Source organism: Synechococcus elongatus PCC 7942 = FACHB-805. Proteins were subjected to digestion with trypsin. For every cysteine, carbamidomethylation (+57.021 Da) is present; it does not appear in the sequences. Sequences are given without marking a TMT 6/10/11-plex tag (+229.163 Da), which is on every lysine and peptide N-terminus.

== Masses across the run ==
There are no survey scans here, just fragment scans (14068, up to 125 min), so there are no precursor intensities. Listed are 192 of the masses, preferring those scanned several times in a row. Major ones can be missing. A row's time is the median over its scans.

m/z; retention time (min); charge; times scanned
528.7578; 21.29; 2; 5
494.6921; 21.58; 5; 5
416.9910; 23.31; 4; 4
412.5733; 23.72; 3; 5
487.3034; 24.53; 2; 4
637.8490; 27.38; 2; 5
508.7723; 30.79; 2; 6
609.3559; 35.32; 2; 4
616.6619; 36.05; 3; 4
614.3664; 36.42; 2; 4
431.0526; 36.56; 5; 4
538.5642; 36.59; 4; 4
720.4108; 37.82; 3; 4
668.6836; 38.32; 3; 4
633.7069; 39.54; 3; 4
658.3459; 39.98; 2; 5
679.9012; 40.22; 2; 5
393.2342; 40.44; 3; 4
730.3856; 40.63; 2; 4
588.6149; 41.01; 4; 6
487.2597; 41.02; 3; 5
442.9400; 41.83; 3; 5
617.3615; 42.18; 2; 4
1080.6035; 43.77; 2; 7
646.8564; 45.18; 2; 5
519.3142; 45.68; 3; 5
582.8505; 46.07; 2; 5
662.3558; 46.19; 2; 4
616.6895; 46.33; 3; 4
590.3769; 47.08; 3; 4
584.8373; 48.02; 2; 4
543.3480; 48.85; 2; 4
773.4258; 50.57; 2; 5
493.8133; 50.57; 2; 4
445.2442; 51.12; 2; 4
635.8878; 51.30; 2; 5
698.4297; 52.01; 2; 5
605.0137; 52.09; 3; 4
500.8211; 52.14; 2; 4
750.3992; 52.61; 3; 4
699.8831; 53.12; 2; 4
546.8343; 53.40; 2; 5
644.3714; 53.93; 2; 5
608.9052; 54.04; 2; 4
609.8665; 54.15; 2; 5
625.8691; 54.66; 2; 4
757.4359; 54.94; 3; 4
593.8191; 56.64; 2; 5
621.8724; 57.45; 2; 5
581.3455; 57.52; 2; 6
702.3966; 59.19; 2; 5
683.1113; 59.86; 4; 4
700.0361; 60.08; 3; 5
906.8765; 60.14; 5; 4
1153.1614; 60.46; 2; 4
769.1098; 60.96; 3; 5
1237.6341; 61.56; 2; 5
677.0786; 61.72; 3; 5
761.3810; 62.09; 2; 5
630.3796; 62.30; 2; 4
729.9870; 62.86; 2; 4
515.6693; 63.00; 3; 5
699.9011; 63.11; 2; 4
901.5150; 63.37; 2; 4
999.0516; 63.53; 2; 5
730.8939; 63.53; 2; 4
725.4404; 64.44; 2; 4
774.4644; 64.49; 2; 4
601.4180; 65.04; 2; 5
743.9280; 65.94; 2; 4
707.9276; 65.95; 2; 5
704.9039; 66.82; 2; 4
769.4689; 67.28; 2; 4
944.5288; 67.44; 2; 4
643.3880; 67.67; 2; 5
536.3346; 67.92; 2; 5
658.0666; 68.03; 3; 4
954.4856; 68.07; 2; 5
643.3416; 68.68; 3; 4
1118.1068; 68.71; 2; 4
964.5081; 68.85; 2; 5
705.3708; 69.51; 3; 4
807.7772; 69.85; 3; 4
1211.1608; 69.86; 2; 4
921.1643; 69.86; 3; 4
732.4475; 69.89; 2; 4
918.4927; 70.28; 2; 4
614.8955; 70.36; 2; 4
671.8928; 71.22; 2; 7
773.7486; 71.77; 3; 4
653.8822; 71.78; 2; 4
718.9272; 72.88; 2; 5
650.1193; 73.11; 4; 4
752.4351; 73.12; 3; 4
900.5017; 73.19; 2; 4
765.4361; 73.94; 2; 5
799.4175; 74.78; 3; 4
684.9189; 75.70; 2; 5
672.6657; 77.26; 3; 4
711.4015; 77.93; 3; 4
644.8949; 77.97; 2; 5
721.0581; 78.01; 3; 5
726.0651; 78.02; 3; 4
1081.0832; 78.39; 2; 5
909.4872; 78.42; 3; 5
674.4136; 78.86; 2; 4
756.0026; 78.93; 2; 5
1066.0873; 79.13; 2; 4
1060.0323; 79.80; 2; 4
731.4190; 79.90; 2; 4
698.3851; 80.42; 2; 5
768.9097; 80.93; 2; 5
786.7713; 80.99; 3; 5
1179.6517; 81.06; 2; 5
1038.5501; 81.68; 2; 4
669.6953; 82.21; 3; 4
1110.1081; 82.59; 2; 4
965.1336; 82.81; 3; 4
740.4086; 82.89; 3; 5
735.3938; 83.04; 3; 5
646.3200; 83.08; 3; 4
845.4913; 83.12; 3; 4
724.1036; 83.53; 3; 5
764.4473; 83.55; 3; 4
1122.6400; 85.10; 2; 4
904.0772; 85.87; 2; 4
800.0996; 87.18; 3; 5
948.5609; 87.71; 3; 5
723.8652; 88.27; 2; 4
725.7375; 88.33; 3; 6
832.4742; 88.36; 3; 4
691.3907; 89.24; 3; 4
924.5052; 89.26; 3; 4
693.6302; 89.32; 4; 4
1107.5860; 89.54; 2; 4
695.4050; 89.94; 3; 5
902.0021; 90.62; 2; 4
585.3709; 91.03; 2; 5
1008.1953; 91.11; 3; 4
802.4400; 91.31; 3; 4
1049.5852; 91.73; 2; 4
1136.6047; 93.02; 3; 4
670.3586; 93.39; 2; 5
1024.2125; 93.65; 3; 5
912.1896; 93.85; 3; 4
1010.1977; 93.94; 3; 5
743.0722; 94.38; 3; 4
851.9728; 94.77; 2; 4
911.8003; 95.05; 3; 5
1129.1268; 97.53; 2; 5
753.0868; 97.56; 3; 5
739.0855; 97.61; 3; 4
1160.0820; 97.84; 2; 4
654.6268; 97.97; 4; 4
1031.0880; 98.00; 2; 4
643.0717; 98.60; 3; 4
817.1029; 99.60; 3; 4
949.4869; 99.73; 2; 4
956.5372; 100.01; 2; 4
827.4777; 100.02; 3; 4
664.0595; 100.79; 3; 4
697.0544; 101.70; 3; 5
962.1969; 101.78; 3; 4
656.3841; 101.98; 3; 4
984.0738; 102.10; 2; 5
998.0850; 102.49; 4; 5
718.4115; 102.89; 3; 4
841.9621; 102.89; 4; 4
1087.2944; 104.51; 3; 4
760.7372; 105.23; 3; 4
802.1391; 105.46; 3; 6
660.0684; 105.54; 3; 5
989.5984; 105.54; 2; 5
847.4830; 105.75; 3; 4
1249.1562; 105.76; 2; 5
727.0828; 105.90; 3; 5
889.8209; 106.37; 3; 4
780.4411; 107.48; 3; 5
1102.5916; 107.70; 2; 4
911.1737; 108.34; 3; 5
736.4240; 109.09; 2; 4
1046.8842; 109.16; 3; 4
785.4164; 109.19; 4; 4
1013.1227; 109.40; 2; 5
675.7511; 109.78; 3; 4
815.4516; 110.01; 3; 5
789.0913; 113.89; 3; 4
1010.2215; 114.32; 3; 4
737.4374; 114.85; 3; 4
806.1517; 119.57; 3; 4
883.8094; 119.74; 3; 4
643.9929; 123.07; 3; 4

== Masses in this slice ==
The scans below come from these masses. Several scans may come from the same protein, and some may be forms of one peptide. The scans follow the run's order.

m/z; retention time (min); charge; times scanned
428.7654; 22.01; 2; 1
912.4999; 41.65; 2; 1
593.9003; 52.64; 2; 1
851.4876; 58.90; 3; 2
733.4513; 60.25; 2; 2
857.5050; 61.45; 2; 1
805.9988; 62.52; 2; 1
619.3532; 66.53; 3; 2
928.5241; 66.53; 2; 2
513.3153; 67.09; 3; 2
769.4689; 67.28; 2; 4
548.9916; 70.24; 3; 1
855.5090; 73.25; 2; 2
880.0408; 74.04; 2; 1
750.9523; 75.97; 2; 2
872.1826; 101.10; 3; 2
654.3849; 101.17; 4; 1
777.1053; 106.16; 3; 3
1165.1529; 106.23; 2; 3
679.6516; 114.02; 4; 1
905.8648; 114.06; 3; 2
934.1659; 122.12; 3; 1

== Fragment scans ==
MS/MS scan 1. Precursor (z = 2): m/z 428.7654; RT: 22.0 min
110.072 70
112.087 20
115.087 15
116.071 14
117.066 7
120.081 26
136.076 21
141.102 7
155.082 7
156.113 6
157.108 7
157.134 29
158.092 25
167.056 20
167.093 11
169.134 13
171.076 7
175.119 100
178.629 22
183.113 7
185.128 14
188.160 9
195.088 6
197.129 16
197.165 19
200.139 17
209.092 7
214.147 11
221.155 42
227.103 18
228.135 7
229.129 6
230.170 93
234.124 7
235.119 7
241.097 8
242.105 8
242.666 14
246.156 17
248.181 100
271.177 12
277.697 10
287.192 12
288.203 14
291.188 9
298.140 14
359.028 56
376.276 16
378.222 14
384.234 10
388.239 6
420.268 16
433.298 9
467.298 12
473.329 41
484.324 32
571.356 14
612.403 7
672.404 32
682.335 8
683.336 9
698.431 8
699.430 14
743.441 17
Peptide call: none found

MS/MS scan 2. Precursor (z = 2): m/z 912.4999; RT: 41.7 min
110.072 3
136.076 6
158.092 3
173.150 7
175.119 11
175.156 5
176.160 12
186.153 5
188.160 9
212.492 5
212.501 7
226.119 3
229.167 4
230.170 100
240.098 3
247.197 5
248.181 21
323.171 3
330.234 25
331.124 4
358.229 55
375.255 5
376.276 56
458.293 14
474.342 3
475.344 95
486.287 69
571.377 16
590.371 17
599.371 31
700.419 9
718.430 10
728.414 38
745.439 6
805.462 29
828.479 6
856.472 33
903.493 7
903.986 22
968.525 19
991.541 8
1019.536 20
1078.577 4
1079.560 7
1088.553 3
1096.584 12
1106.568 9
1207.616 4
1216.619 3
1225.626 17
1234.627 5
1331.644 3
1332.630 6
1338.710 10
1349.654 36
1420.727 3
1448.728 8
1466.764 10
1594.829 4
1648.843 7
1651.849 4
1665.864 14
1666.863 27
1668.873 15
Peptide call: QQIEQYSQDVK - confident, 99%
Explained peaks: 136.08: imm. Y, 230.17: cleaved tag, 330.23: a_1, 331.12: int(SQD), 358.23: b_1, 376.28: y_1, 458.29: a_2, 475.34: y_2, 486.29: b_2, 571.38: a_3, 590.37: y_3, 599.37: b_3, 700.42: y_4-H2O, 718.43: y_4, 728.41: b_4, 805.46: y_5, 828.48: a_5, 856.47: b_5, 903.49: parent-H2O^2, 903.99: parent-NH3^2, 968.53: y_6, 991.54: a_6, 1019.54: b_6, 1078.58: y_7-H2O, 1079.56: y_7-NH3, 1088.55: b_7-H2O, 1096.58: y_7, 1106.57: b_7, 1207.62: y_8-H2O, 1216.62: b_8-H2O, 1225.63: y_8, 1234.63: b_8, 1331.64: b_9-H2O, 1332.63: b_9-NH3, 1338.71: y_9, 1349.65: b_9, 1420.73: a_10, 1448.73: b_10, 1466.76: y_10

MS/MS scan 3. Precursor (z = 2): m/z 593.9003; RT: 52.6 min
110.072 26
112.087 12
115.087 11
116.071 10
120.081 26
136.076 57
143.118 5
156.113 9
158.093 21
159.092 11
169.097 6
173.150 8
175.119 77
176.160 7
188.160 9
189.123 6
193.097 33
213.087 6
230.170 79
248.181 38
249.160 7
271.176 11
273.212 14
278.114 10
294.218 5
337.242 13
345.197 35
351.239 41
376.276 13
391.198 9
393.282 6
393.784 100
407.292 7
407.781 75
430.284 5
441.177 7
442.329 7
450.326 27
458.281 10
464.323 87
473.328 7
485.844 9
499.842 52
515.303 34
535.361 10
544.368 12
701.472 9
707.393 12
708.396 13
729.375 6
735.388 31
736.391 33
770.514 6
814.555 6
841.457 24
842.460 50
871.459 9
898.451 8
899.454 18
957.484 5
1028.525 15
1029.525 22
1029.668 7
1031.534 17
Peptide call: KNILAAV - probable, 90%
Explained peaks: 189.12: y_2, 230.17: cleaved tag, 464.32: b_4^2, 499.84: b_5^2, 535.36: b_6^2, 701.47: b_2, 814.56: b_3

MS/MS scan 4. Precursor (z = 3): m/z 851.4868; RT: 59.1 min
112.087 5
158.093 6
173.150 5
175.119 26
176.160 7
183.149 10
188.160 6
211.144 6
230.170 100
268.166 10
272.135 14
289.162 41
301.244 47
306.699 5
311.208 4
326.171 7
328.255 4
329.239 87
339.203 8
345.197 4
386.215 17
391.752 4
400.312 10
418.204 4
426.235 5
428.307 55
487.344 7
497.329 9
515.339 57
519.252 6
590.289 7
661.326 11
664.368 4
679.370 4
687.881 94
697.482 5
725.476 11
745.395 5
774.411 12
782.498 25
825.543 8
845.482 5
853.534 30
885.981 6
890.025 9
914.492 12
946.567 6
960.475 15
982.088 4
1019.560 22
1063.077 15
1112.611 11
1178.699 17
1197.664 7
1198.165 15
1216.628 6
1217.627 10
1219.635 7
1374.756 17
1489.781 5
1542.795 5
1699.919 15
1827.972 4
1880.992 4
Peptide call: VVSPLGAPLDGKGEIAATENR - confident, 99%
Explained peaks: 112.09: imm. R-NH3, 158.09: y_1-NH3, 175.12: y_1, 183.15: int(PL-CO), 211.14: int(PL), 230.17: cleaved tag, 268.17: int(PLG), 272.14: y_2-NH3, 289.16: y_2, 301.24: a_1, 326.17: int(PLD), 329.24: b_1, 339.20: int(PLGA), 400.31: a_2, 418.20: y_3, 428.31: b_2, 487.34: a_3, 497.33: b_3-H2O, 515.34: b_3, 519.25: y_4, 590.29: y_5, 661.33: y_6, 679.37: y_11-NH3^2, 687.88: y_11^2, 697.48: a_5, 725.48: b_5, 745.40: y_12^2, 774.41: y_7, 782.50: b_6, 825.54: a_7, 845.48: parent-H2O^3, 853.53: b_7, 885.98: y_15^2, 890.03: b_14^2, 914.49: y_16^2, 946.57: b_15^2, 960.48: y_9, 982.09: b_16^2, 1019.56: y_18^2, 1063.08: y_19^2, 1112.61: y_20^2, 1178.70: b_10, 1374.76: y_11, 1489.78: y_12, 1699.92: y_14, 1827.97: y_16

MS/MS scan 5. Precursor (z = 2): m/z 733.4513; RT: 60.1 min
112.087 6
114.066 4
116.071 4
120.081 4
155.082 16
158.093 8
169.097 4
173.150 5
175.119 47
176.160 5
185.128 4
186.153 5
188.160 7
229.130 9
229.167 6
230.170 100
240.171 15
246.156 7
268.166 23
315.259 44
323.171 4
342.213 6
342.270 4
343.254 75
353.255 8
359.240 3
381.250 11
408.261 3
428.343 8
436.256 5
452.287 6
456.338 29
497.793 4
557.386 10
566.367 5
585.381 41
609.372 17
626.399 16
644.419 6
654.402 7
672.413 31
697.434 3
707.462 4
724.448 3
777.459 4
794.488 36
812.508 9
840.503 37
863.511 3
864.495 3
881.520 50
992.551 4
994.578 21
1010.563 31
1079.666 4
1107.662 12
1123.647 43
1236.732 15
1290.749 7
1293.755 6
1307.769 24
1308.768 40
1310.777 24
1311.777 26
Peptide call: LIESPAPGIIAR - confident, 99%
Explained peaks: 112.09: imm. R-NH3, 155.08: int(PG), 158.09: y_1-NH3, 169.10: int(PA), 175.12: y_1, 185.13: int(IA), 229.13: y_2-NH3, 230.17: cleaved tag, 246.16: y_2, 268.17: int(PGI), 315.26: a_1, 323.17: int(PAPG), 342.21: y_3-NH3, 343.25: b_1, 359.24: y_3, 381.25: int(PGII), 428.34: a_2, 436.26: int(PAPGI), 452.29: int(PGIIA), 456.34: b_2, 557.39: a_3, 585.38: b_3, 609.37: y_6-NH3, 626.40: y_6, 644.42: a_4, 654.40: b_4-H2O, 672.41: b_4, 697.43: y_7, 724.45: parent-H2O^2, 777.46: y_8-NH3, 794.49: y_8, 812.51: a_6, 840.50: b_6, 863.51: y_9-H2O, 864.50: y_9-NH3, 881.52: y_9, 992.55: y_10-H2O, 994.58: b_8, 1010.56: y_10, 1079.67: a_9, 1107.66: b_9, 1123.65: y_11

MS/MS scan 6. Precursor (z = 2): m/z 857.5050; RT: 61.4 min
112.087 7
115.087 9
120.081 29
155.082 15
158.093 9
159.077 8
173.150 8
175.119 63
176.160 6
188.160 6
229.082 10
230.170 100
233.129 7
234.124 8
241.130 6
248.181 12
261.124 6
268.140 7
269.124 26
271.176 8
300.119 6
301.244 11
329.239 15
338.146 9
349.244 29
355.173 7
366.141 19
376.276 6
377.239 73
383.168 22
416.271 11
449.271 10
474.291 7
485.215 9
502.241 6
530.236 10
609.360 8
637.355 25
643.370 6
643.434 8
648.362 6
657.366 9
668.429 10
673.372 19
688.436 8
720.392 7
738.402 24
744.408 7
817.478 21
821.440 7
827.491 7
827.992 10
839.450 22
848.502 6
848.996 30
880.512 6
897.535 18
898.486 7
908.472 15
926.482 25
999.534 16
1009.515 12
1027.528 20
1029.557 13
Peptide call: VSIRPDEISSIIR - confident, 99%
Explained peaks: 112.09: imm. R-NH3, 158.09: y_1-NH3, 175.12: y_1, 230.17: cleaved tag, 271.18: y_2-NH3, 301.24: a_1, 329.24: b_1, 416.27: b_2, 449.27: b_6^2, 648.36: b_10-H2O^2, 657.37: b_10^2, 668.43: b_4-NH3, 688.44: y_6, 817.48: y_7, 848.50: parent-H2O^2, 849.00: parent-NH3^2, 880.51: b_6-NH3, 897.54: b_6, 1029.56: y_9

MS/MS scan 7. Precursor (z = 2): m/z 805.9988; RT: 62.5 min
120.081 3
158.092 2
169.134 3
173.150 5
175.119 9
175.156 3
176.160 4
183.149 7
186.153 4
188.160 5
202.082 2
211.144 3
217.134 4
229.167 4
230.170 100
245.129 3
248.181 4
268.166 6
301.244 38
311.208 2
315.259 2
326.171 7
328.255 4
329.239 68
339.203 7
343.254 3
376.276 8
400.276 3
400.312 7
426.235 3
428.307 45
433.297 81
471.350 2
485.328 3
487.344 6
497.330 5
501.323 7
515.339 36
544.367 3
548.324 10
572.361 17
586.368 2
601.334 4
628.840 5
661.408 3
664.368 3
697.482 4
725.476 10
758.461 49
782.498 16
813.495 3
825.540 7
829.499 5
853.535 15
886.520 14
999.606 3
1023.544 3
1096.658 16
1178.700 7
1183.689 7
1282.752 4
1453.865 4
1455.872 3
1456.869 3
Relative to scan 4, this peptide measures about 941.46 Da lighter. Recurring here: that scan's b_1, b_2, b_3, b_5, b_6, b_7 and b_10. Moved by the same mass: that scan's y_11 to 433.30 (y_2 here), y_12 to 548.32 (y_3 here), y_14 to 758.46 (y_5 here), y_16 to 886.52 (y_7 here).
Peptide call: VVSPLGAPLDGK - confident, 99%
Explained peaks: 183.15: int(PL-CO), 211.14: int(PL), 230.17: cleaved tag, 268.17: int(PLG), 301.24: a_1, 326.17: int(PLD), 329.24: b_1, 339.20: int(PLGA), 376.28: y_1, 400.31: a_2, 428.31: b_2, 433.30: y_2, 487.34: a_3, 497.33: b_3-H2O, 515.34: b_3, 548.32: y_3, 661.41: y_4, 697.48: a_5, 725.48: b_5, 758.46: y_5, 782.50: b_6, 825.54: a_7, 829.50: y_6, 853.54: b_7, 886.52: y_7, 999.61: y_8, 1096.66: y_9, 1178.70: b_10, 1183.69: y_10, 1282.75: y_11
Likely also present: LGTAPFSNAAPVELRPDGDRDQVQAVIR, 4+, precursor 806.19. Ions: 175.12: y_1, 400.28: b_2, 501.32: b_3, 572.36: b_4, 586.37: y_5, 813.50: y_7

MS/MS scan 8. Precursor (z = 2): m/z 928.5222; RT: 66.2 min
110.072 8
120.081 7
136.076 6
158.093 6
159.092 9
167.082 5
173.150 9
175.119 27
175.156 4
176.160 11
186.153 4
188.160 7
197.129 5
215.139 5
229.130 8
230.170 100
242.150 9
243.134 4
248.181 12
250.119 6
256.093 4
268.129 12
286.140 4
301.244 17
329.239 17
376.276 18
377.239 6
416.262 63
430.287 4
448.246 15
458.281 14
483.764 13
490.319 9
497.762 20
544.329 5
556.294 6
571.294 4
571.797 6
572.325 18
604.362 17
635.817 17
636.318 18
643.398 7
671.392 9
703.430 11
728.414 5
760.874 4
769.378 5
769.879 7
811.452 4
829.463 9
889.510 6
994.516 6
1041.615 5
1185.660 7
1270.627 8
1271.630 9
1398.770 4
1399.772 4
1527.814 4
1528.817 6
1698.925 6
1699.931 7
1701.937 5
Peptide call: VENVGTVLQVGDGIAR - confident, 99%
Explained peaks: 158.09: y_1-NH3, 175.12: y_1, 229.13: y_2-NH3, 230.17: cleaved tag, 242.15: int(GIA), 286.14: int(DGI), 301.24: a_1, 329.24: b_1, 416.26: y_4, 430.29: a_2, 458.28: b_2, 544.33: a_3, 572.33: b_3, 643.40: a_4, 671.39: b_4, 728.41: b_5, 811.45: b_6-H2O, 829.46: b_6, 1041.62: b_8, 1185.66: y_12, 1398.77: y_14, 1399.77: y_14 iso1, 1527.81: y_15, 1528.82: y_15 iso1

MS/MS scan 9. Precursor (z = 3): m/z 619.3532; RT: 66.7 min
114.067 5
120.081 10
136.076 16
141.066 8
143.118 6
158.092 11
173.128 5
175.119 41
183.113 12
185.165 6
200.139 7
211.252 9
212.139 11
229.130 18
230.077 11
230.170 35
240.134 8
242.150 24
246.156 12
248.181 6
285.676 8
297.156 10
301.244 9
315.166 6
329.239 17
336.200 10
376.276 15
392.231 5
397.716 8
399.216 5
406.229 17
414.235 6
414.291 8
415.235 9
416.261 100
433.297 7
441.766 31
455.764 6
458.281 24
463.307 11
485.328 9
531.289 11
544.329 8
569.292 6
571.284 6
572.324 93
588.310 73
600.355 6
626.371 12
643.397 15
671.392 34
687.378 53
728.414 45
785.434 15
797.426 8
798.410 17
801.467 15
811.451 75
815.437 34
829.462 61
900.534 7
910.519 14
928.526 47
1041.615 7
Same neutral mass as scan 8, in a different charge state. Recurring here: scan 8's b_2, b_3, b_4, b_5, b_6, b_8, y_1 and y_4.
Peptide call: VENVGTVLQVGDGIAR - confident, 99%
Explained peaks: 158.09: y_1-NH3, 175.12: y_1, 229.13: y_2-NH3, 230.08: int(GDG), 230.17: cleaved tag, 242.15: int(LQ), 246.16: y_2, 301.24: a_1, 329.24: b_1, 399.22: y_8-H2O^2, 416.26: y_4, 455.76: y_9-H2O^2, 458.28: b_2, 531.29: y_5, 544.33: a_3, 571.28: y_6-NH3, 572.32: b_3, 588.31: y_6, 643.40: a_4, 671.39: b_4, 687.38: y_7, 728.41: b_5, 797.43: y_8-H2O, 798.41: y_8-NH3, 801.47: a_6, 811.45: b_6-H2O, 815.44: y_8, 829.46: b_6, 900.53: a_7, 910.52: b_7-H2O, 928.53: b_7, 1041.62: b_8

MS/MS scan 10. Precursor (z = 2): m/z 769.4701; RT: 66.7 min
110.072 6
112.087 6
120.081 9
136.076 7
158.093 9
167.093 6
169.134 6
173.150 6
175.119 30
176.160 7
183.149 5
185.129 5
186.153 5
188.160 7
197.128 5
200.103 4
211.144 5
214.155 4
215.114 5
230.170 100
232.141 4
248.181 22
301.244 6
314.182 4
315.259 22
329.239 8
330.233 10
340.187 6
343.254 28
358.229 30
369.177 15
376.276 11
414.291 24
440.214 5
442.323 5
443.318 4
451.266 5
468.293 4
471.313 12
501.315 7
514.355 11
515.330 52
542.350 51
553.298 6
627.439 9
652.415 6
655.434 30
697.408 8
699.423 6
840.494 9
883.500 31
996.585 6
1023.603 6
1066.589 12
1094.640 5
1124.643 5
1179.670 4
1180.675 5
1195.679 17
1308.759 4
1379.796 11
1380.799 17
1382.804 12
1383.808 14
Peptide call: IAQIPVGDALVGR - confident, 99%
Explained peaks: 112.09: imm. R-NH3, 158.09: y_1-NH3, 169.13: int(PV-CO), 175.12: y_1, 183.15: int(IP-CO), 185.13: int(AL), 197.13: int(PV), 200.10: int(AQ), 211.14: int(IP), 215.11: y_2-NH3, 230.17: cleaved tag, 232.14: y_2, 314.18: y_3-NH3, 315.26: a_1, 343.25: b_1, 369.18: int(PVGD), 414.29: b_2, 440.21: int(PVGDA), 514.36: a_3, 515.33: y_5, 542.35: b_3, 553.30: int(PVGDAL), 627.44: a_4, 655.43: b_4, 883.50: y_9, 996.59: y_10, 1023.60: b_8, 1094.64: b_9, 1124.64: y_11, 1195.68: y_12
Likely also present: QLPEPLEAAIAR, 2+, precursor 768.95. Ions: 471.31: b_2, 501.32: y_5, 697.41: b_4, 840.49: y_8, 1066.59: y_10, 1179.67: y_11

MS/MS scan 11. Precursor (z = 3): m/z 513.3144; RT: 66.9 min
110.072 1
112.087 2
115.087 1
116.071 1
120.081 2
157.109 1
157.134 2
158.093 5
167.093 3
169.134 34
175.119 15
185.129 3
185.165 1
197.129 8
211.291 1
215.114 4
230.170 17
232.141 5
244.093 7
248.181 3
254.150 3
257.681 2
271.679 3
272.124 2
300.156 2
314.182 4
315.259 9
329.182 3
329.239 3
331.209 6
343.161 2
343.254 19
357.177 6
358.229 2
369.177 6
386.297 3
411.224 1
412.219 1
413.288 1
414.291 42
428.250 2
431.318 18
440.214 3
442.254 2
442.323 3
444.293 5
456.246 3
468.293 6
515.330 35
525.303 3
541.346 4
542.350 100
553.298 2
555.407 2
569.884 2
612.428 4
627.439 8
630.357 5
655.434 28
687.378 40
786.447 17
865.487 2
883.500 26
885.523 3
The same neutral mass as scan 10, in a different charge state and at about the same time. Recurring here: scan 10's b_1, b_2, b_3, b_4, y_1, y_2, y_5 and y_9.
Peptide call: IAQIPVGDALVGR - confident, 99%
Explained peaks: 112.09: imm. R-NH3, 157.11: y_1-H2O, 157.13: int(AL-CO), 158.09: y_1-NH3, 169.13: int(PV-CO), 175.12: y_1, 185.13: int(AL), 197.13: int(PV), 215.11: y_2-NH3, 230.17: cleaved tag, 232.14: y_2, 244.09: int(GDA), 254.15: int(PVG), 272.12: int(VGD), 300.16: int(DAL), 314.18: y_3-NH3, 315.26: a_1, 331.21: y_3, 343.16: int(VGDA), 343.25: b_1, 357.18: int(GDAL), 369.18: int(PVGD), 386.30: a_2, 414.29: b_2, 440.21: int(PVGDA), 442.25: y_9^2, 444.29: y_4, 515.33: y_5, 542.35: b_3, 553.30: int(PVGDAL), 627.44: a_4, 630.36: y_6, 655.43: b_4, 687.38: y_7, 786.45: y_8, 865.49: y_9-H2O, 883.50: y_9

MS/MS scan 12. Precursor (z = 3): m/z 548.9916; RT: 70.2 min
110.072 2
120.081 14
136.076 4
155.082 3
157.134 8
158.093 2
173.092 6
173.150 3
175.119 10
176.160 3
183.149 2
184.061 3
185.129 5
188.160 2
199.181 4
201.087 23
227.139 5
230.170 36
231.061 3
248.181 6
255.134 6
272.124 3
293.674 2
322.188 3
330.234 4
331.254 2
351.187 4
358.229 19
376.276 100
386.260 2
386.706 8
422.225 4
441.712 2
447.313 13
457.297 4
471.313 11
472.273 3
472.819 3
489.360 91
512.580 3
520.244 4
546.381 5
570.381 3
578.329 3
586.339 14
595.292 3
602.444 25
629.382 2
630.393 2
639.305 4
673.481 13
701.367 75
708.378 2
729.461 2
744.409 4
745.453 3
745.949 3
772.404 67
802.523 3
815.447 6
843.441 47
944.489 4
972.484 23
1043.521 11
Peptide call: QLDDAAEALLK - confident, 99%
Explained peaks: 157.13: int(AL-CO), 173.09: int(AE-CO), 185.13: int(AL), 201.09: int(AE), 230.17: cleaved tag, 231.06: int(DD), 272.12: int(AAE), 330.23: a_1, 358.23: b_1, 376.28: y_1, 471.31: b_2, 489.36: y_2, 586.34: b_3, 602.44: y_3, 673.48: y_4, 701.37: b_4, 744.41: a_5, 772.40: b_5, 802.52: y_5, 815.45: a_6, 843.44: b_6, 944.49: a_7, 972.48: b_7, 1043.52: b_8

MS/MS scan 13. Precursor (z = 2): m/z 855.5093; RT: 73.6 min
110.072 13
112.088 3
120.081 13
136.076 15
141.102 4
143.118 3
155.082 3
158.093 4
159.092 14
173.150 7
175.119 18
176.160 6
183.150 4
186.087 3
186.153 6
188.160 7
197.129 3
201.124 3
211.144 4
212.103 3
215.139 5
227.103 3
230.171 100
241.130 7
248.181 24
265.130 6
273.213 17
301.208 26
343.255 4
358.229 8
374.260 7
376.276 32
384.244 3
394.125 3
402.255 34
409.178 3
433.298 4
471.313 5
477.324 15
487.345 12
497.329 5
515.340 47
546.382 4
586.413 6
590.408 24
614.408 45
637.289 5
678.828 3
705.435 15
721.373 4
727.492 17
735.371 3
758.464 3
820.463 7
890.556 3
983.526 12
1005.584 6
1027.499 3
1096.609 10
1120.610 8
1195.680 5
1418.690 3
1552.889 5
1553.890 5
Peptide call: ATLVIYDDLTK - confident, 99%
Explained peaks: 136.08: imm. Y, 197.13: int(TL-H2O), 215.14: int(TL), 230.17: cleaved tag, 273.21: a_1, 301.21: b_1, 374.26: a_2, 376.28: y_1, 384.24: b_2-H2O, 394.13: int(YDD), 402.26: b_2, 477.32: y_2, 487.35: a_3, 497.33: b_3-H2O, 515.34: b_3, 586.41: a_4, 590.41: y_3, 614.41: b_4, 705.44: y_4, 727.49: b_5, 820.46: y_5, 890.56: b_6, 983.53: y_6, 1005.58: b_7, 1096.61: y_7, 1120.61: b_8, 1195.68: y_8

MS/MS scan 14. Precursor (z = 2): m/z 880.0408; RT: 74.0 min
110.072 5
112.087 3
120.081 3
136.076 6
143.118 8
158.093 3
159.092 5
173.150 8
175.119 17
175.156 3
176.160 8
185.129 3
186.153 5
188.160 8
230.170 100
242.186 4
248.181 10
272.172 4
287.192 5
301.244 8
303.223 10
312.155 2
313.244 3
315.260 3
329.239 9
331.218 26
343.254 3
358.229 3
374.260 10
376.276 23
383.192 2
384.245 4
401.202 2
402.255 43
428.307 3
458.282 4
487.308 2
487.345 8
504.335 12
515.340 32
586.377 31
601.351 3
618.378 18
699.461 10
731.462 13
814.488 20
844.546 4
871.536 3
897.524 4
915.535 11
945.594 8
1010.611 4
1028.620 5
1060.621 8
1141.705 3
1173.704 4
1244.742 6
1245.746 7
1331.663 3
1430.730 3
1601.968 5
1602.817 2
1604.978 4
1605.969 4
Peptide call: TAIAIDTILNQK - confident, 99%
Explained peaks: 185.13: int(AI), 230.17: cleaved tag, 303.22: a_1, 331.22: b_1, 374.26: a_2, 376.28: y_1, 384.25: b_2-H2O, 401.20: int(AIDT), 402.26: b_2, 487.31: y_2-NH3, 487.35: a_3, 504.34: y_2, 515.34: b_3, 586.38: b_4, 601.35: y_3-NH3, 618.38: y_3, 699.46: b_5, 731.46: y_4, 814.49: b_6, 844.55: y_5, 871.54: parent-NH3^2, 897.52: b_7-H2O, 915.54: b_7, 945.59: y_6, 1010.61: b_8-H2O, 1028.62: b_8, 1060.62: y_7, 1141.71: b_9, 1173.70: y_8, 1244.74: y_9, 1245.75: y_9 iso1

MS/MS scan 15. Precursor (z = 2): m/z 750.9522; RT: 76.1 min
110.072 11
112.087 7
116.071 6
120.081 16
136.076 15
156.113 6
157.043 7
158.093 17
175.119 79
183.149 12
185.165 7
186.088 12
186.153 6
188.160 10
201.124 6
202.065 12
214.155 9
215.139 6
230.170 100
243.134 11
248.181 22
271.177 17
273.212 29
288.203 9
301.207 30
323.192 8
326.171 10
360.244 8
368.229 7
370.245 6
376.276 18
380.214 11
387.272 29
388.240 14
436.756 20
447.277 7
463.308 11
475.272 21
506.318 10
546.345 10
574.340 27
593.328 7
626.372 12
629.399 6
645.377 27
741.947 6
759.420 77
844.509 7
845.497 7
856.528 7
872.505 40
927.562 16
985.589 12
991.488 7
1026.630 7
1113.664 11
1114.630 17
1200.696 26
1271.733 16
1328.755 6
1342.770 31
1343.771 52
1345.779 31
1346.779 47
Peptide call: ASSVANIIEVLR - confident, 99%
Explained peaks: 112.09: imm. R-NH3, 158.09: y_1-NH3, 175.12: y_1, 186.09: int(AN), 215.14: int(IE-CO), 230.17: cleaved tag, 243.13: int(IE), 271.18: y_2-NH3, 273.21: a_1, 288.20: y_2, 301.21: b_1, 360.24: a_2, 370.25: y_3-NH3, 387.27: y_3, 388.24: b_2, 447.28: a_3, 475.27: b_3, 546.35: a_4, 574.34: b_4, 629.40: y_5, 645.38: b_5, 741.95: parent-H2O^2, 759.42: b_6, 844.51: a_7, 856.53: y_7, 872.51: b_7, 927.56: y_8, 985.59: b_8, 1026.63: y_9, 1113.66: y_10, 1114.63: b_9, 1200.70: y_11

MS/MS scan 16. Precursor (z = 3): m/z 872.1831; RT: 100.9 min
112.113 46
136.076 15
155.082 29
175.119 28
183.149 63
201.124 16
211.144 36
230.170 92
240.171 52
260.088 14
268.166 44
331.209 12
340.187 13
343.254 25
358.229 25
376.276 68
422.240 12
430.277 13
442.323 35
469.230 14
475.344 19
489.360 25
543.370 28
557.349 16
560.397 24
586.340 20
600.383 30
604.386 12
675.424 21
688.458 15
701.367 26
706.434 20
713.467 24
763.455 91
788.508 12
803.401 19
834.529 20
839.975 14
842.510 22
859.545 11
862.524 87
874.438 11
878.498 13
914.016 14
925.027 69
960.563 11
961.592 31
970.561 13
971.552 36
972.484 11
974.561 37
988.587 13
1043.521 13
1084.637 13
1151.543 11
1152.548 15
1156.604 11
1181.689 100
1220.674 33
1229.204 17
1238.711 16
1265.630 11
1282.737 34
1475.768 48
Compared with scan 12, this peptide measures about 969.57 Da heavier. The peaks in common include that scan's b_1, b_3, b_4, b_7, b_8 and y_1.
Peptide call: QLDDAAEALLKEAIAEVK - confident, 99%
Explained peaks: 230.17: cleaved tag, 358.23: b_1, 376.28: y_1, 430.28: y_6^2, 475.34: y_2, 586.34: b_3, 604.39: y_3, 675.42: y_4, 701.37: b_4, 788.51: y_5, 859.55: y_6, 878.50: b_12^2, 914.02: b_13^2, 970.56: b_14^2, 971.55: y_7-NH3, 972.48: b_7, 988.59: y_7, 1043.52: b_8, 1156.60: b_9
Likely also present: LVTYGVVSGDITPIEEIGIVGVR, 3+, precursor 872.50. Ions: 175.12: y_1, 331.21: y_3, 442.32: b_2, 543.37: b_3, 600.38: y_6, 706.43: b_4, 713.47: y_7, 763.46: b_5, 842.51: y_8, 862.52: b_6, 961.59: b_7, 1084.64: y_10, 1181.69: y_11, 1220.67: b_10, 1282.74: y_12

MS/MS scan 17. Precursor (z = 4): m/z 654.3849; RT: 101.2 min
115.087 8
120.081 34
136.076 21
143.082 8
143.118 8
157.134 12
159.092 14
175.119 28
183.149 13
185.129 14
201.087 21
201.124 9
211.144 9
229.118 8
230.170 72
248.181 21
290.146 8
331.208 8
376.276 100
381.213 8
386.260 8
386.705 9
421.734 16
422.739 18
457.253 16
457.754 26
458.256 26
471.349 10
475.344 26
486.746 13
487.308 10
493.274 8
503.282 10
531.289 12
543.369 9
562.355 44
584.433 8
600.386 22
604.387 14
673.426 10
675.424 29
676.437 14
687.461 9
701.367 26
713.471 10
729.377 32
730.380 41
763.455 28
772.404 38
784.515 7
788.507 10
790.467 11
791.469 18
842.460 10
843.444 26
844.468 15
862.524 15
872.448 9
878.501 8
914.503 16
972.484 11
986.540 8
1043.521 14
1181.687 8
The same neutral mass as scan 16, at another charge and at about the same time. Shared peaks include scan 16's b_7, b_8, b_12^2, y_1, y_2, y_3, y_4 and y_5.
Peptide call: QLDDAAEALLKEAIAEVK - confident, 99%
Explained peaks: 230.17: cleaved tag, 376.28: y_1, 475.34: y_2, 584.43: int(LLK), 604.39: y_3, 673.43: y_8^2, 675.42: y_4, 701.37: b_4, 713.47: int(LLKE), 772.40: b_5, 788.51: y_5, 843.44: b_6, 878.50: b_12^2, 972.48: b_7, 1043.52: b_8

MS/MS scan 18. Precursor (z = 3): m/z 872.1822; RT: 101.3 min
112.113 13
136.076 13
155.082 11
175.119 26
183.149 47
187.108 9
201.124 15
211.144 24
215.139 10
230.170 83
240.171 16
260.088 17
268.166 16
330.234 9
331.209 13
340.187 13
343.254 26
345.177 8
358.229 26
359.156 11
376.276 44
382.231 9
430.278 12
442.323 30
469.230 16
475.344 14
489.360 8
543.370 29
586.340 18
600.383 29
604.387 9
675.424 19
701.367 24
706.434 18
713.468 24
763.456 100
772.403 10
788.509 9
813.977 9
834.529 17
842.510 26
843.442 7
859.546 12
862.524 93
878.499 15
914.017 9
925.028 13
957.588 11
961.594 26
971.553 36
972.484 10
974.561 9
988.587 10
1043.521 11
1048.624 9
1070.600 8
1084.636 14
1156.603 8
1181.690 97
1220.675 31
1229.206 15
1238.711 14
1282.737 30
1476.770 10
The same precursor as scan 16 and at about the same time. The peaks in common include that scan's y_1, y_2, y_3, y_4, y_5, y_6, y_6^2 and y_7.
Peptide call: QLDDAAEALLKEAIAEVK - confident, 99%
Explained peaks: 230.17: cleaved tag, 330.23: a_1, 358.23: b_1, 376.28: y_1, 430.28: y_6^2, 475.34: y_2, 586.34: b_3, 604.39: y_3, 675.42: y_4, 701.37: b_4, 772.40: b_5, 788.51: y_5, 813.98: b_11^2, 843.44: b_6, 859.55: y_6, 878.50: b_12^2, 914.02: b_13^2, 957.59: y_14^2, 971.55: y_7-NH3, 972.48: b_7, 988.59: y_7, 1043.52: b_8, 1070.60: b_16^2, 1156.60: b_9
Likely also present: LVTYGVVSGDITPIEEIGIVGVR, 3+, precursor 872.50. Ions: 175.12: y_1, 331.21: y_3, 442.32: b_2, 543.37: b_3, 600.38: y_6, 706.43: b_4, 713.47: y_7, 763.46: b_5, 842.51: y_8, 862.52: b_6, 961.59: b_7, 1048.62: b_8, 1084.64: y_10, 1181.69: y_11, 1220.68: b_10, 1282.74: y_12

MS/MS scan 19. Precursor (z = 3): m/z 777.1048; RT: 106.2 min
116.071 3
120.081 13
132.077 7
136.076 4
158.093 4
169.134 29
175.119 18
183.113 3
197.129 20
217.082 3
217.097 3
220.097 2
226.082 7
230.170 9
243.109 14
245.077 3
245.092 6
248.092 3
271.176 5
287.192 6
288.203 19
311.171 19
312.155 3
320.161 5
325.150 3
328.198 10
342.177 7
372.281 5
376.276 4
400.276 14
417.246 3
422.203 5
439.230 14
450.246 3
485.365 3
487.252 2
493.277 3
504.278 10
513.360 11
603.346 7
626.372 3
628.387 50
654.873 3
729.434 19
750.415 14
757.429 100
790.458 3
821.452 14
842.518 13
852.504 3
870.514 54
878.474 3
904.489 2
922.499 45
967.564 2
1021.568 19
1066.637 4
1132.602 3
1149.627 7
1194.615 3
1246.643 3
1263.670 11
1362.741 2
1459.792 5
Peptide call: GLIDEIPVNQVTAFVSELR - confident, 99%
Explained peaks: 120.08: imm. F, 158.09: y_1-NH3, 169.13: int(PV-CO), 175.12: y_1, 197.13: int(PV), 217.08: int(SE), 230.17: cleaved tag, 243.11: int(NQ), 245.08: int(DE), 271.18: y_2-NH3, 287.19: b_1, 288.20: y_2, 311.17: int(PVN), 320.16: int(TAF), 342.18: int(VNQ), 372.28: a_2, 400.28: b_2, 417.25: y_3, 439.23: int(PVNQ), 485.37: a_3, 487.25: y_4-NH3, 504.28: y_4, 513.36: b_3, 603.35: y_5, 628.39: b_4, 729.43: a_5, 750.42: y_6, 757.43: b_5, 821.45: y_7, 842.52: a_6, 852.50: b_6-H2O, 870.51: b_6, 904.49: y_8-H2O, 922.50: y_8, 967.56: b_7, 1021.57: y_9, 1066.64: b_8, 1132.60: y_10-NH3, 1149.63: y_10, 1246.64: y_11-NH3, 1263.67: y_11, 1362.74: y_12, 1459.79: y_13

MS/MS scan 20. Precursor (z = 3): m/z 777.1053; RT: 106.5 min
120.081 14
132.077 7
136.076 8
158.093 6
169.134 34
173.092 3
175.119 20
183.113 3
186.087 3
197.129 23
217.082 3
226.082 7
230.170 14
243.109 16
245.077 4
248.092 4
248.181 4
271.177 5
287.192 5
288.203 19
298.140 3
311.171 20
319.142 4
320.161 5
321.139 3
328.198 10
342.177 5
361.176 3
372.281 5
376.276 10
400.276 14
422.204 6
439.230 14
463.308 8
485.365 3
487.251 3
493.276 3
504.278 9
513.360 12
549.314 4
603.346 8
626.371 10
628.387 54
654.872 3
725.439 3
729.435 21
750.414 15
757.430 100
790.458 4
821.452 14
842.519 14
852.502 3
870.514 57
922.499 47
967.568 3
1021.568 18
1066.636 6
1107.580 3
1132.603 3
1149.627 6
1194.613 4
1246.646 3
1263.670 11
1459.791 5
The same precursor as scan 19 and at about the same time. The peaks in common include scan 19's y_5, y_6, y_7, y_8, y_9, y_10, y_11 and y_13.
Peptide call: GLIDEIPVNQVTAFVSELR - confident, 99%
Explained peaks: 120.08: imm. F, 158.09: y_1-NH3, 169.13: int(PV-CO), 173.09: int(TA), 175.12: y_1, 197.13: int(PV), 217.08: int(SE), 230.17: cleaved tag, 243.11: int(NQ), 245.08: int(DE), 271.18: y_2-NH3, 287.19: b_1, 288.20: y_2, 311.17: int(PVN), 320.16: int(TAF), 342.18: int(VNQ), 372.28: a_2, 400.28: b_2, 439.23: int(PVNQ), 485.37: a_3, 487.25: y_4-NH3, 504.28: y_4, 513.36: b_3, 603.35: y_5, 628.39: b_4, 729.44: a_5, 750.41: y_6, 757.43: b_5, 821.45: y_7, 842.52: a_6, 852.50: b_6-H2O, 870.51: b_6, 922.50: y_8, 967.57: b_7, 1021.57: y_9, 1066.64: b_8, 1132.60: y_10-NH3, 1149.63: y_10, 1246.65: y_11-NH3, 1263.67: y_11, 1459.79: y_13

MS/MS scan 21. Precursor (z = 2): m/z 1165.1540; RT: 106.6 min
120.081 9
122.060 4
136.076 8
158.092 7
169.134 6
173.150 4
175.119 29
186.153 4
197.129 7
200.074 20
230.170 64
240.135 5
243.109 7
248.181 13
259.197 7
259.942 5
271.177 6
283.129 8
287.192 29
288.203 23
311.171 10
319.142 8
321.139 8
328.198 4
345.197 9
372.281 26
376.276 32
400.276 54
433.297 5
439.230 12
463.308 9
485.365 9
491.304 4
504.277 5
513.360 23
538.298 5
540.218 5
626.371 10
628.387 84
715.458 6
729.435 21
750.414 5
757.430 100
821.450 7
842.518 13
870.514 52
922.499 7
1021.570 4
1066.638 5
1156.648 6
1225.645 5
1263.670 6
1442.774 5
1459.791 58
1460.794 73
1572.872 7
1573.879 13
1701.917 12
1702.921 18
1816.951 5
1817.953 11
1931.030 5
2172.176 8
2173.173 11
The same neutral mass as scan 20, at another charge and at about the same time. Shared peaks include scan 20's y_2, y_4, y_6, y_7, y_8, y_9, y_11 and y_13.
Peptide call: GLIDEIPVNQVTAFVSELR - confident, 99%
Explained peaks: 120.08: imm. F, 158.09: y_1-NH3, 169.13: int(PV-CO), 175.12: y_1, 197.13: int(PV), 230.17: cleaved tag, 243.11: int(NQ), 259.20: a_1, 271.18: y_2-NH3, 287.19: b_1, 288.20: y_2, 311.17: int(PVN), 372.28: a_2, 400.28: b_2, 439.23: int(PVNQ), 485.37: a_3, 504.28: y_4, 513.36: b_3, 538.30: int(PVNQV), 628.39: b_4, 729.44: a_5, 750.41: y_6, 757.43: b_5, 821.45: y_7, 842.52: a_6, 870.51: b_6, 922.50: y_8, 1021.57: y_9, 1066.64: b_8, 1156.65: parent-NH3^2, 1263.67: y_11, 1442.77: y_13-NH3, 1459.79: y_13, 1460.79: y_13 iso1, 1572.87: y_14, 1573.88: y_14 iso1, 1701.92: y_15, 1702.92: y_15 iso1, 1816.95: y_16, 1817.95: y_16 iso1

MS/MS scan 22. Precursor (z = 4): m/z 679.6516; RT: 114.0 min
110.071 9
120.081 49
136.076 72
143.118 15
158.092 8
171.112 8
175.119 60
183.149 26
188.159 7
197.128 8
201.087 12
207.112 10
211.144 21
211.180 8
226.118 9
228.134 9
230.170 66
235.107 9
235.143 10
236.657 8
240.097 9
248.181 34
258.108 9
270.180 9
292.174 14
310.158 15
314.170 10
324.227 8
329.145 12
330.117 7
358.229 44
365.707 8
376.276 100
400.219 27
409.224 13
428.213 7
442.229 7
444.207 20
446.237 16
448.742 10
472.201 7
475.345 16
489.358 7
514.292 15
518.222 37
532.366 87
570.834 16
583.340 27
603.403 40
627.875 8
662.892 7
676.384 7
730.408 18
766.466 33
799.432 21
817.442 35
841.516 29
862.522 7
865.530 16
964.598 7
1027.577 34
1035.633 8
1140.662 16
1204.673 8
Peptide call: QPQFSPLILAEQVAVVYAGVK - confident, 99%
Explained peaks: 120.08: imm. F, 136.08: imm. Y, 143.12: int(VA-CO), 171.11: int(VA), 183.15: int(PL-CO), 201.09: int(AE), 207.11: int(FS-CO), 211.14: int(PL), 226.12: int(PQ), 228.13: int(QV), 230.17: cleaved tag, 235.11: int(FS), 240.10: int(EQ-H2O), 258.11: int(EQ), 270.18: int(VAV), 314.17: int(LAE), 324.23: int(PLI), 329.15: int(AEQ), 358.23: b_1, 376.28: y_1, 428.21: int(AEQV), 442.23: int(LAEQ), 475.35: y_2, 532.37: y_3, 583.34: b_3, 603.40: y_4, 730.41: b_4, 766.47: y_5, 799.43: b_5-H2O, 817.44: b_5, 865.53: y_6, 964.60: y_7, 1027.58: b_7, 1035.63: y_8, 1140.66: b_8

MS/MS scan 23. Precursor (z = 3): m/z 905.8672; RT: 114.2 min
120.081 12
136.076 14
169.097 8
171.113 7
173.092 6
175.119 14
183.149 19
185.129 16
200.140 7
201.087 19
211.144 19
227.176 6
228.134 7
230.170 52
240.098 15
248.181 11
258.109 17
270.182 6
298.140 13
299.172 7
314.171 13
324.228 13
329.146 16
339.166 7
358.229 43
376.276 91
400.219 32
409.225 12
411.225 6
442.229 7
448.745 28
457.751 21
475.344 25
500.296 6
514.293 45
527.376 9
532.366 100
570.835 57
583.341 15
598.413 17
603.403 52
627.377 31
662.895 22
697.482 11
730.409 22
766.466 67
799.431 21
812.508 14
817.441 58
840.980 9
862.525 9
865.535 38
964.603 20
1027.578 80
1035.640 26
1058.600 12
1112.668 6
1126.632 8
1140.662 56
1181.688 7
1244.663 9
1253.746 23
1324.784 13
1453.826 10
The same neutral mass as scan 22, at another charge and at about the same time. Recurring here: that scan's y_1, y_2, y_3, y_4, y_5, y_6, y_7 and y_8.
Peptide call: QPQFSPLILAEQVAVVYAGVK - confident, 99%
Explained peaks: 120.08: imm. F, 136.08: imm. Y, 171.11: int(VA), 173.09: int(AE-CO), 183.15: int(PL-CO), 185.13: int(LA), 200.14: int(QV-CO), 201.09: int(AE), 211.14: int(PL), 227.18: int(LI), 228.13: int(QV), 230.17: cleaved tag, 240.10: int(EQ-H2O), 258.11: int(EQ), 270.18: int(VAV), 299.17: int(QVA), 314.17: int(LAE), 324.23: int(PLI), 329.15: int(AEQ), 358.23: b_1, 376.28: y_1, 442.23: int(LAEQ), 475.34: y_2, 532.37: y_3, 583.34: b_3, 603.40: y_4, 730.41: b_4, 766.47: y_5, 799.43: b_5-H2O, 817.44: b_5, 865.54: y_6, 964.60: y_7, 1027.58: b_7, 1035.64: y_8, 1112.67: a_8, 1140.66: b_8, 1253.75: b_9, 1324.78: b_10, 1453.83: b_11

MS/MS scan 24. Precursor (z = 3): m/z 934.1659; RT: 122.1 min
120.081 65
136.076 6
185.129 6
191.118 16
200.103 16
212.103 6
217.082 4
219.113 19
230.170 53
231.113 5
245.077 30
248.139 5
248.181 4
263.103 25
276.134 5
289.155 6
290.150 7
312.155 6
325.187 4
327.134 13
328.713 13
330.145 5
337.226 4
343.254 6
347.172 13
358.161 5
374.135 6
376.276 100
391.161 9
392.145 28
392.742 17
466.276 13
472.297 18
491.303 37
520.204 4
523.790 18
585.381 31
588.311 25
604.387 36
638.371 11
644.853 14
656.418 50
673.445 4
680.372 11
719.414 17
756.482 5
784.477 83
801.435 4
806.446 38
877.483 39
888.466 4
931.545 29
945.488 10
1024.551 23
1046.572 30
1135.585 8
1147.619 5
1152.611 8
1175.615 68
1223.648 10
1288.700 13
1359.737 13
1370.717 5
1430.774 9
Peptide call: LELAQFDELAAFAQFASDLDK - confident, 99%
Explained peaks: 120.08: imm. F, 185.13: int(LA), 191.12: int(AF-CO), 200.10: int(AQ), 217.08: int(DE-CO), 219.11: int(AF), 230.17: cleaved tag, 245.08: int(DE), 248.14: int(QF-CO), 263.10: int(FD), 276.13: int(QF), 290.15: int(AAF), 343.25: b_1, 347.17: int(AQF), 358.16: int(DEL), 374.14: int(FDE-H2O), 376.28: y_1, 391.16: int(QFD), 392.15: int(FDE), 472.30: b_2, 491.30: y_2, 520.20: int(QFDE), 585.38: b_3, 604.39: y_3, 656.42: b_4, 719.41: y_4, 756.48: a_5, 784.48: b_5, 806.45: y_5, 877.48: y_6, 931.55: b_6, 1024.55: y_7, 1046.57: b_7, 1135.59: y_8-NH3, 1147.62: a_8, 1152.61: y_8, 1175.62: b_8, 1223.65: y_9, 1288.70: b_9, 1359.74: b_10, 1370.72: y_10, 1430.77: b_11

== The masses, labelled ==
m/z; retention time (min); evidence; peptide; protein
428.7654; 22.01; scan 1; unassigned; -
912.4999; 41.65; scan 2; QQIEQYSQDVK; atpA
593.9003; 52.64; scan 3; KNILAAV; atpA (or a close relative)
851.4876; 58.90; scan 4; VVSPLGAPLDGKGEIAATENR; atpA
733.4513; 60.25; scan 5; LIESPAPGIIAR; atpA
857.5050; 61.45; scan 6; VSIRPDEISSIIR; atpA
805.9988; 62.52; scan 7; VVSPLGAPLDGK; atpA
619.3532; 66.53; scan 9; VENVGTVLQVGDGIAR; atpA
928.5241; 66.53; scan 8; VENVGTVLQVGDGIAR; atpA
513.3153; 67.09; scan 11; IAQIPVGDALVGR; atpA
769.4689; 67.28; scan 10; IAQIPVGDALVGR; atpA
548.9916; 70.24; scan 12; QLDDAAEALLK; atpA
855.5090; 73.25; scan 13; ATLVIYDDLTK; atpA
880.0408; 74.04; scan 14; TAIAIDTILNQK; atpA
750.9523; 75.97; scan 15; ASSVANIIEVLR; atpA
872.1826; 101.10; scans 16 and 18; QLDDAAEALLKEAIAEVK; atpA
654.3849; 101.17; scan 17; QLDDAAEALLKEAIAEVK; atpA
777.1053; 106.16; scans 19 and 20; GLIDEIPVNQVTAFVSELR; atpA
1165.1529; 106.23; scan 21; GLIDEIPVNQVTAFVSELR; atpA
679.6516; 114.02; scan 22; QPQFSPLILAEQVAVVYAGVK; atpA
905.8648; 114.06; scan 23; QPQFSPLILAEQVAVVYAGVK; atpA
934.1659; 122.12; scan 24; LELAQFDELAAFAQFASDLDK; atpA

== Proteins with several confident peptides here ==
- Scans 2, 3, 4, 5, 6, 7, 8, 9, 10, 11, 12, 13, 14, 15, 16, 17, 18, 19, 20, 21, 22, 23 and 24: 16 peptides of ATP synthase subunit alpha (atpA, Q31RF1). These scans cover residues 2-41, 95-140, 177-188, 203-214, 256-266, 385-405, 423-462 and 481-505 of its 505 residues. 1 of the peptides could also come from a close relative.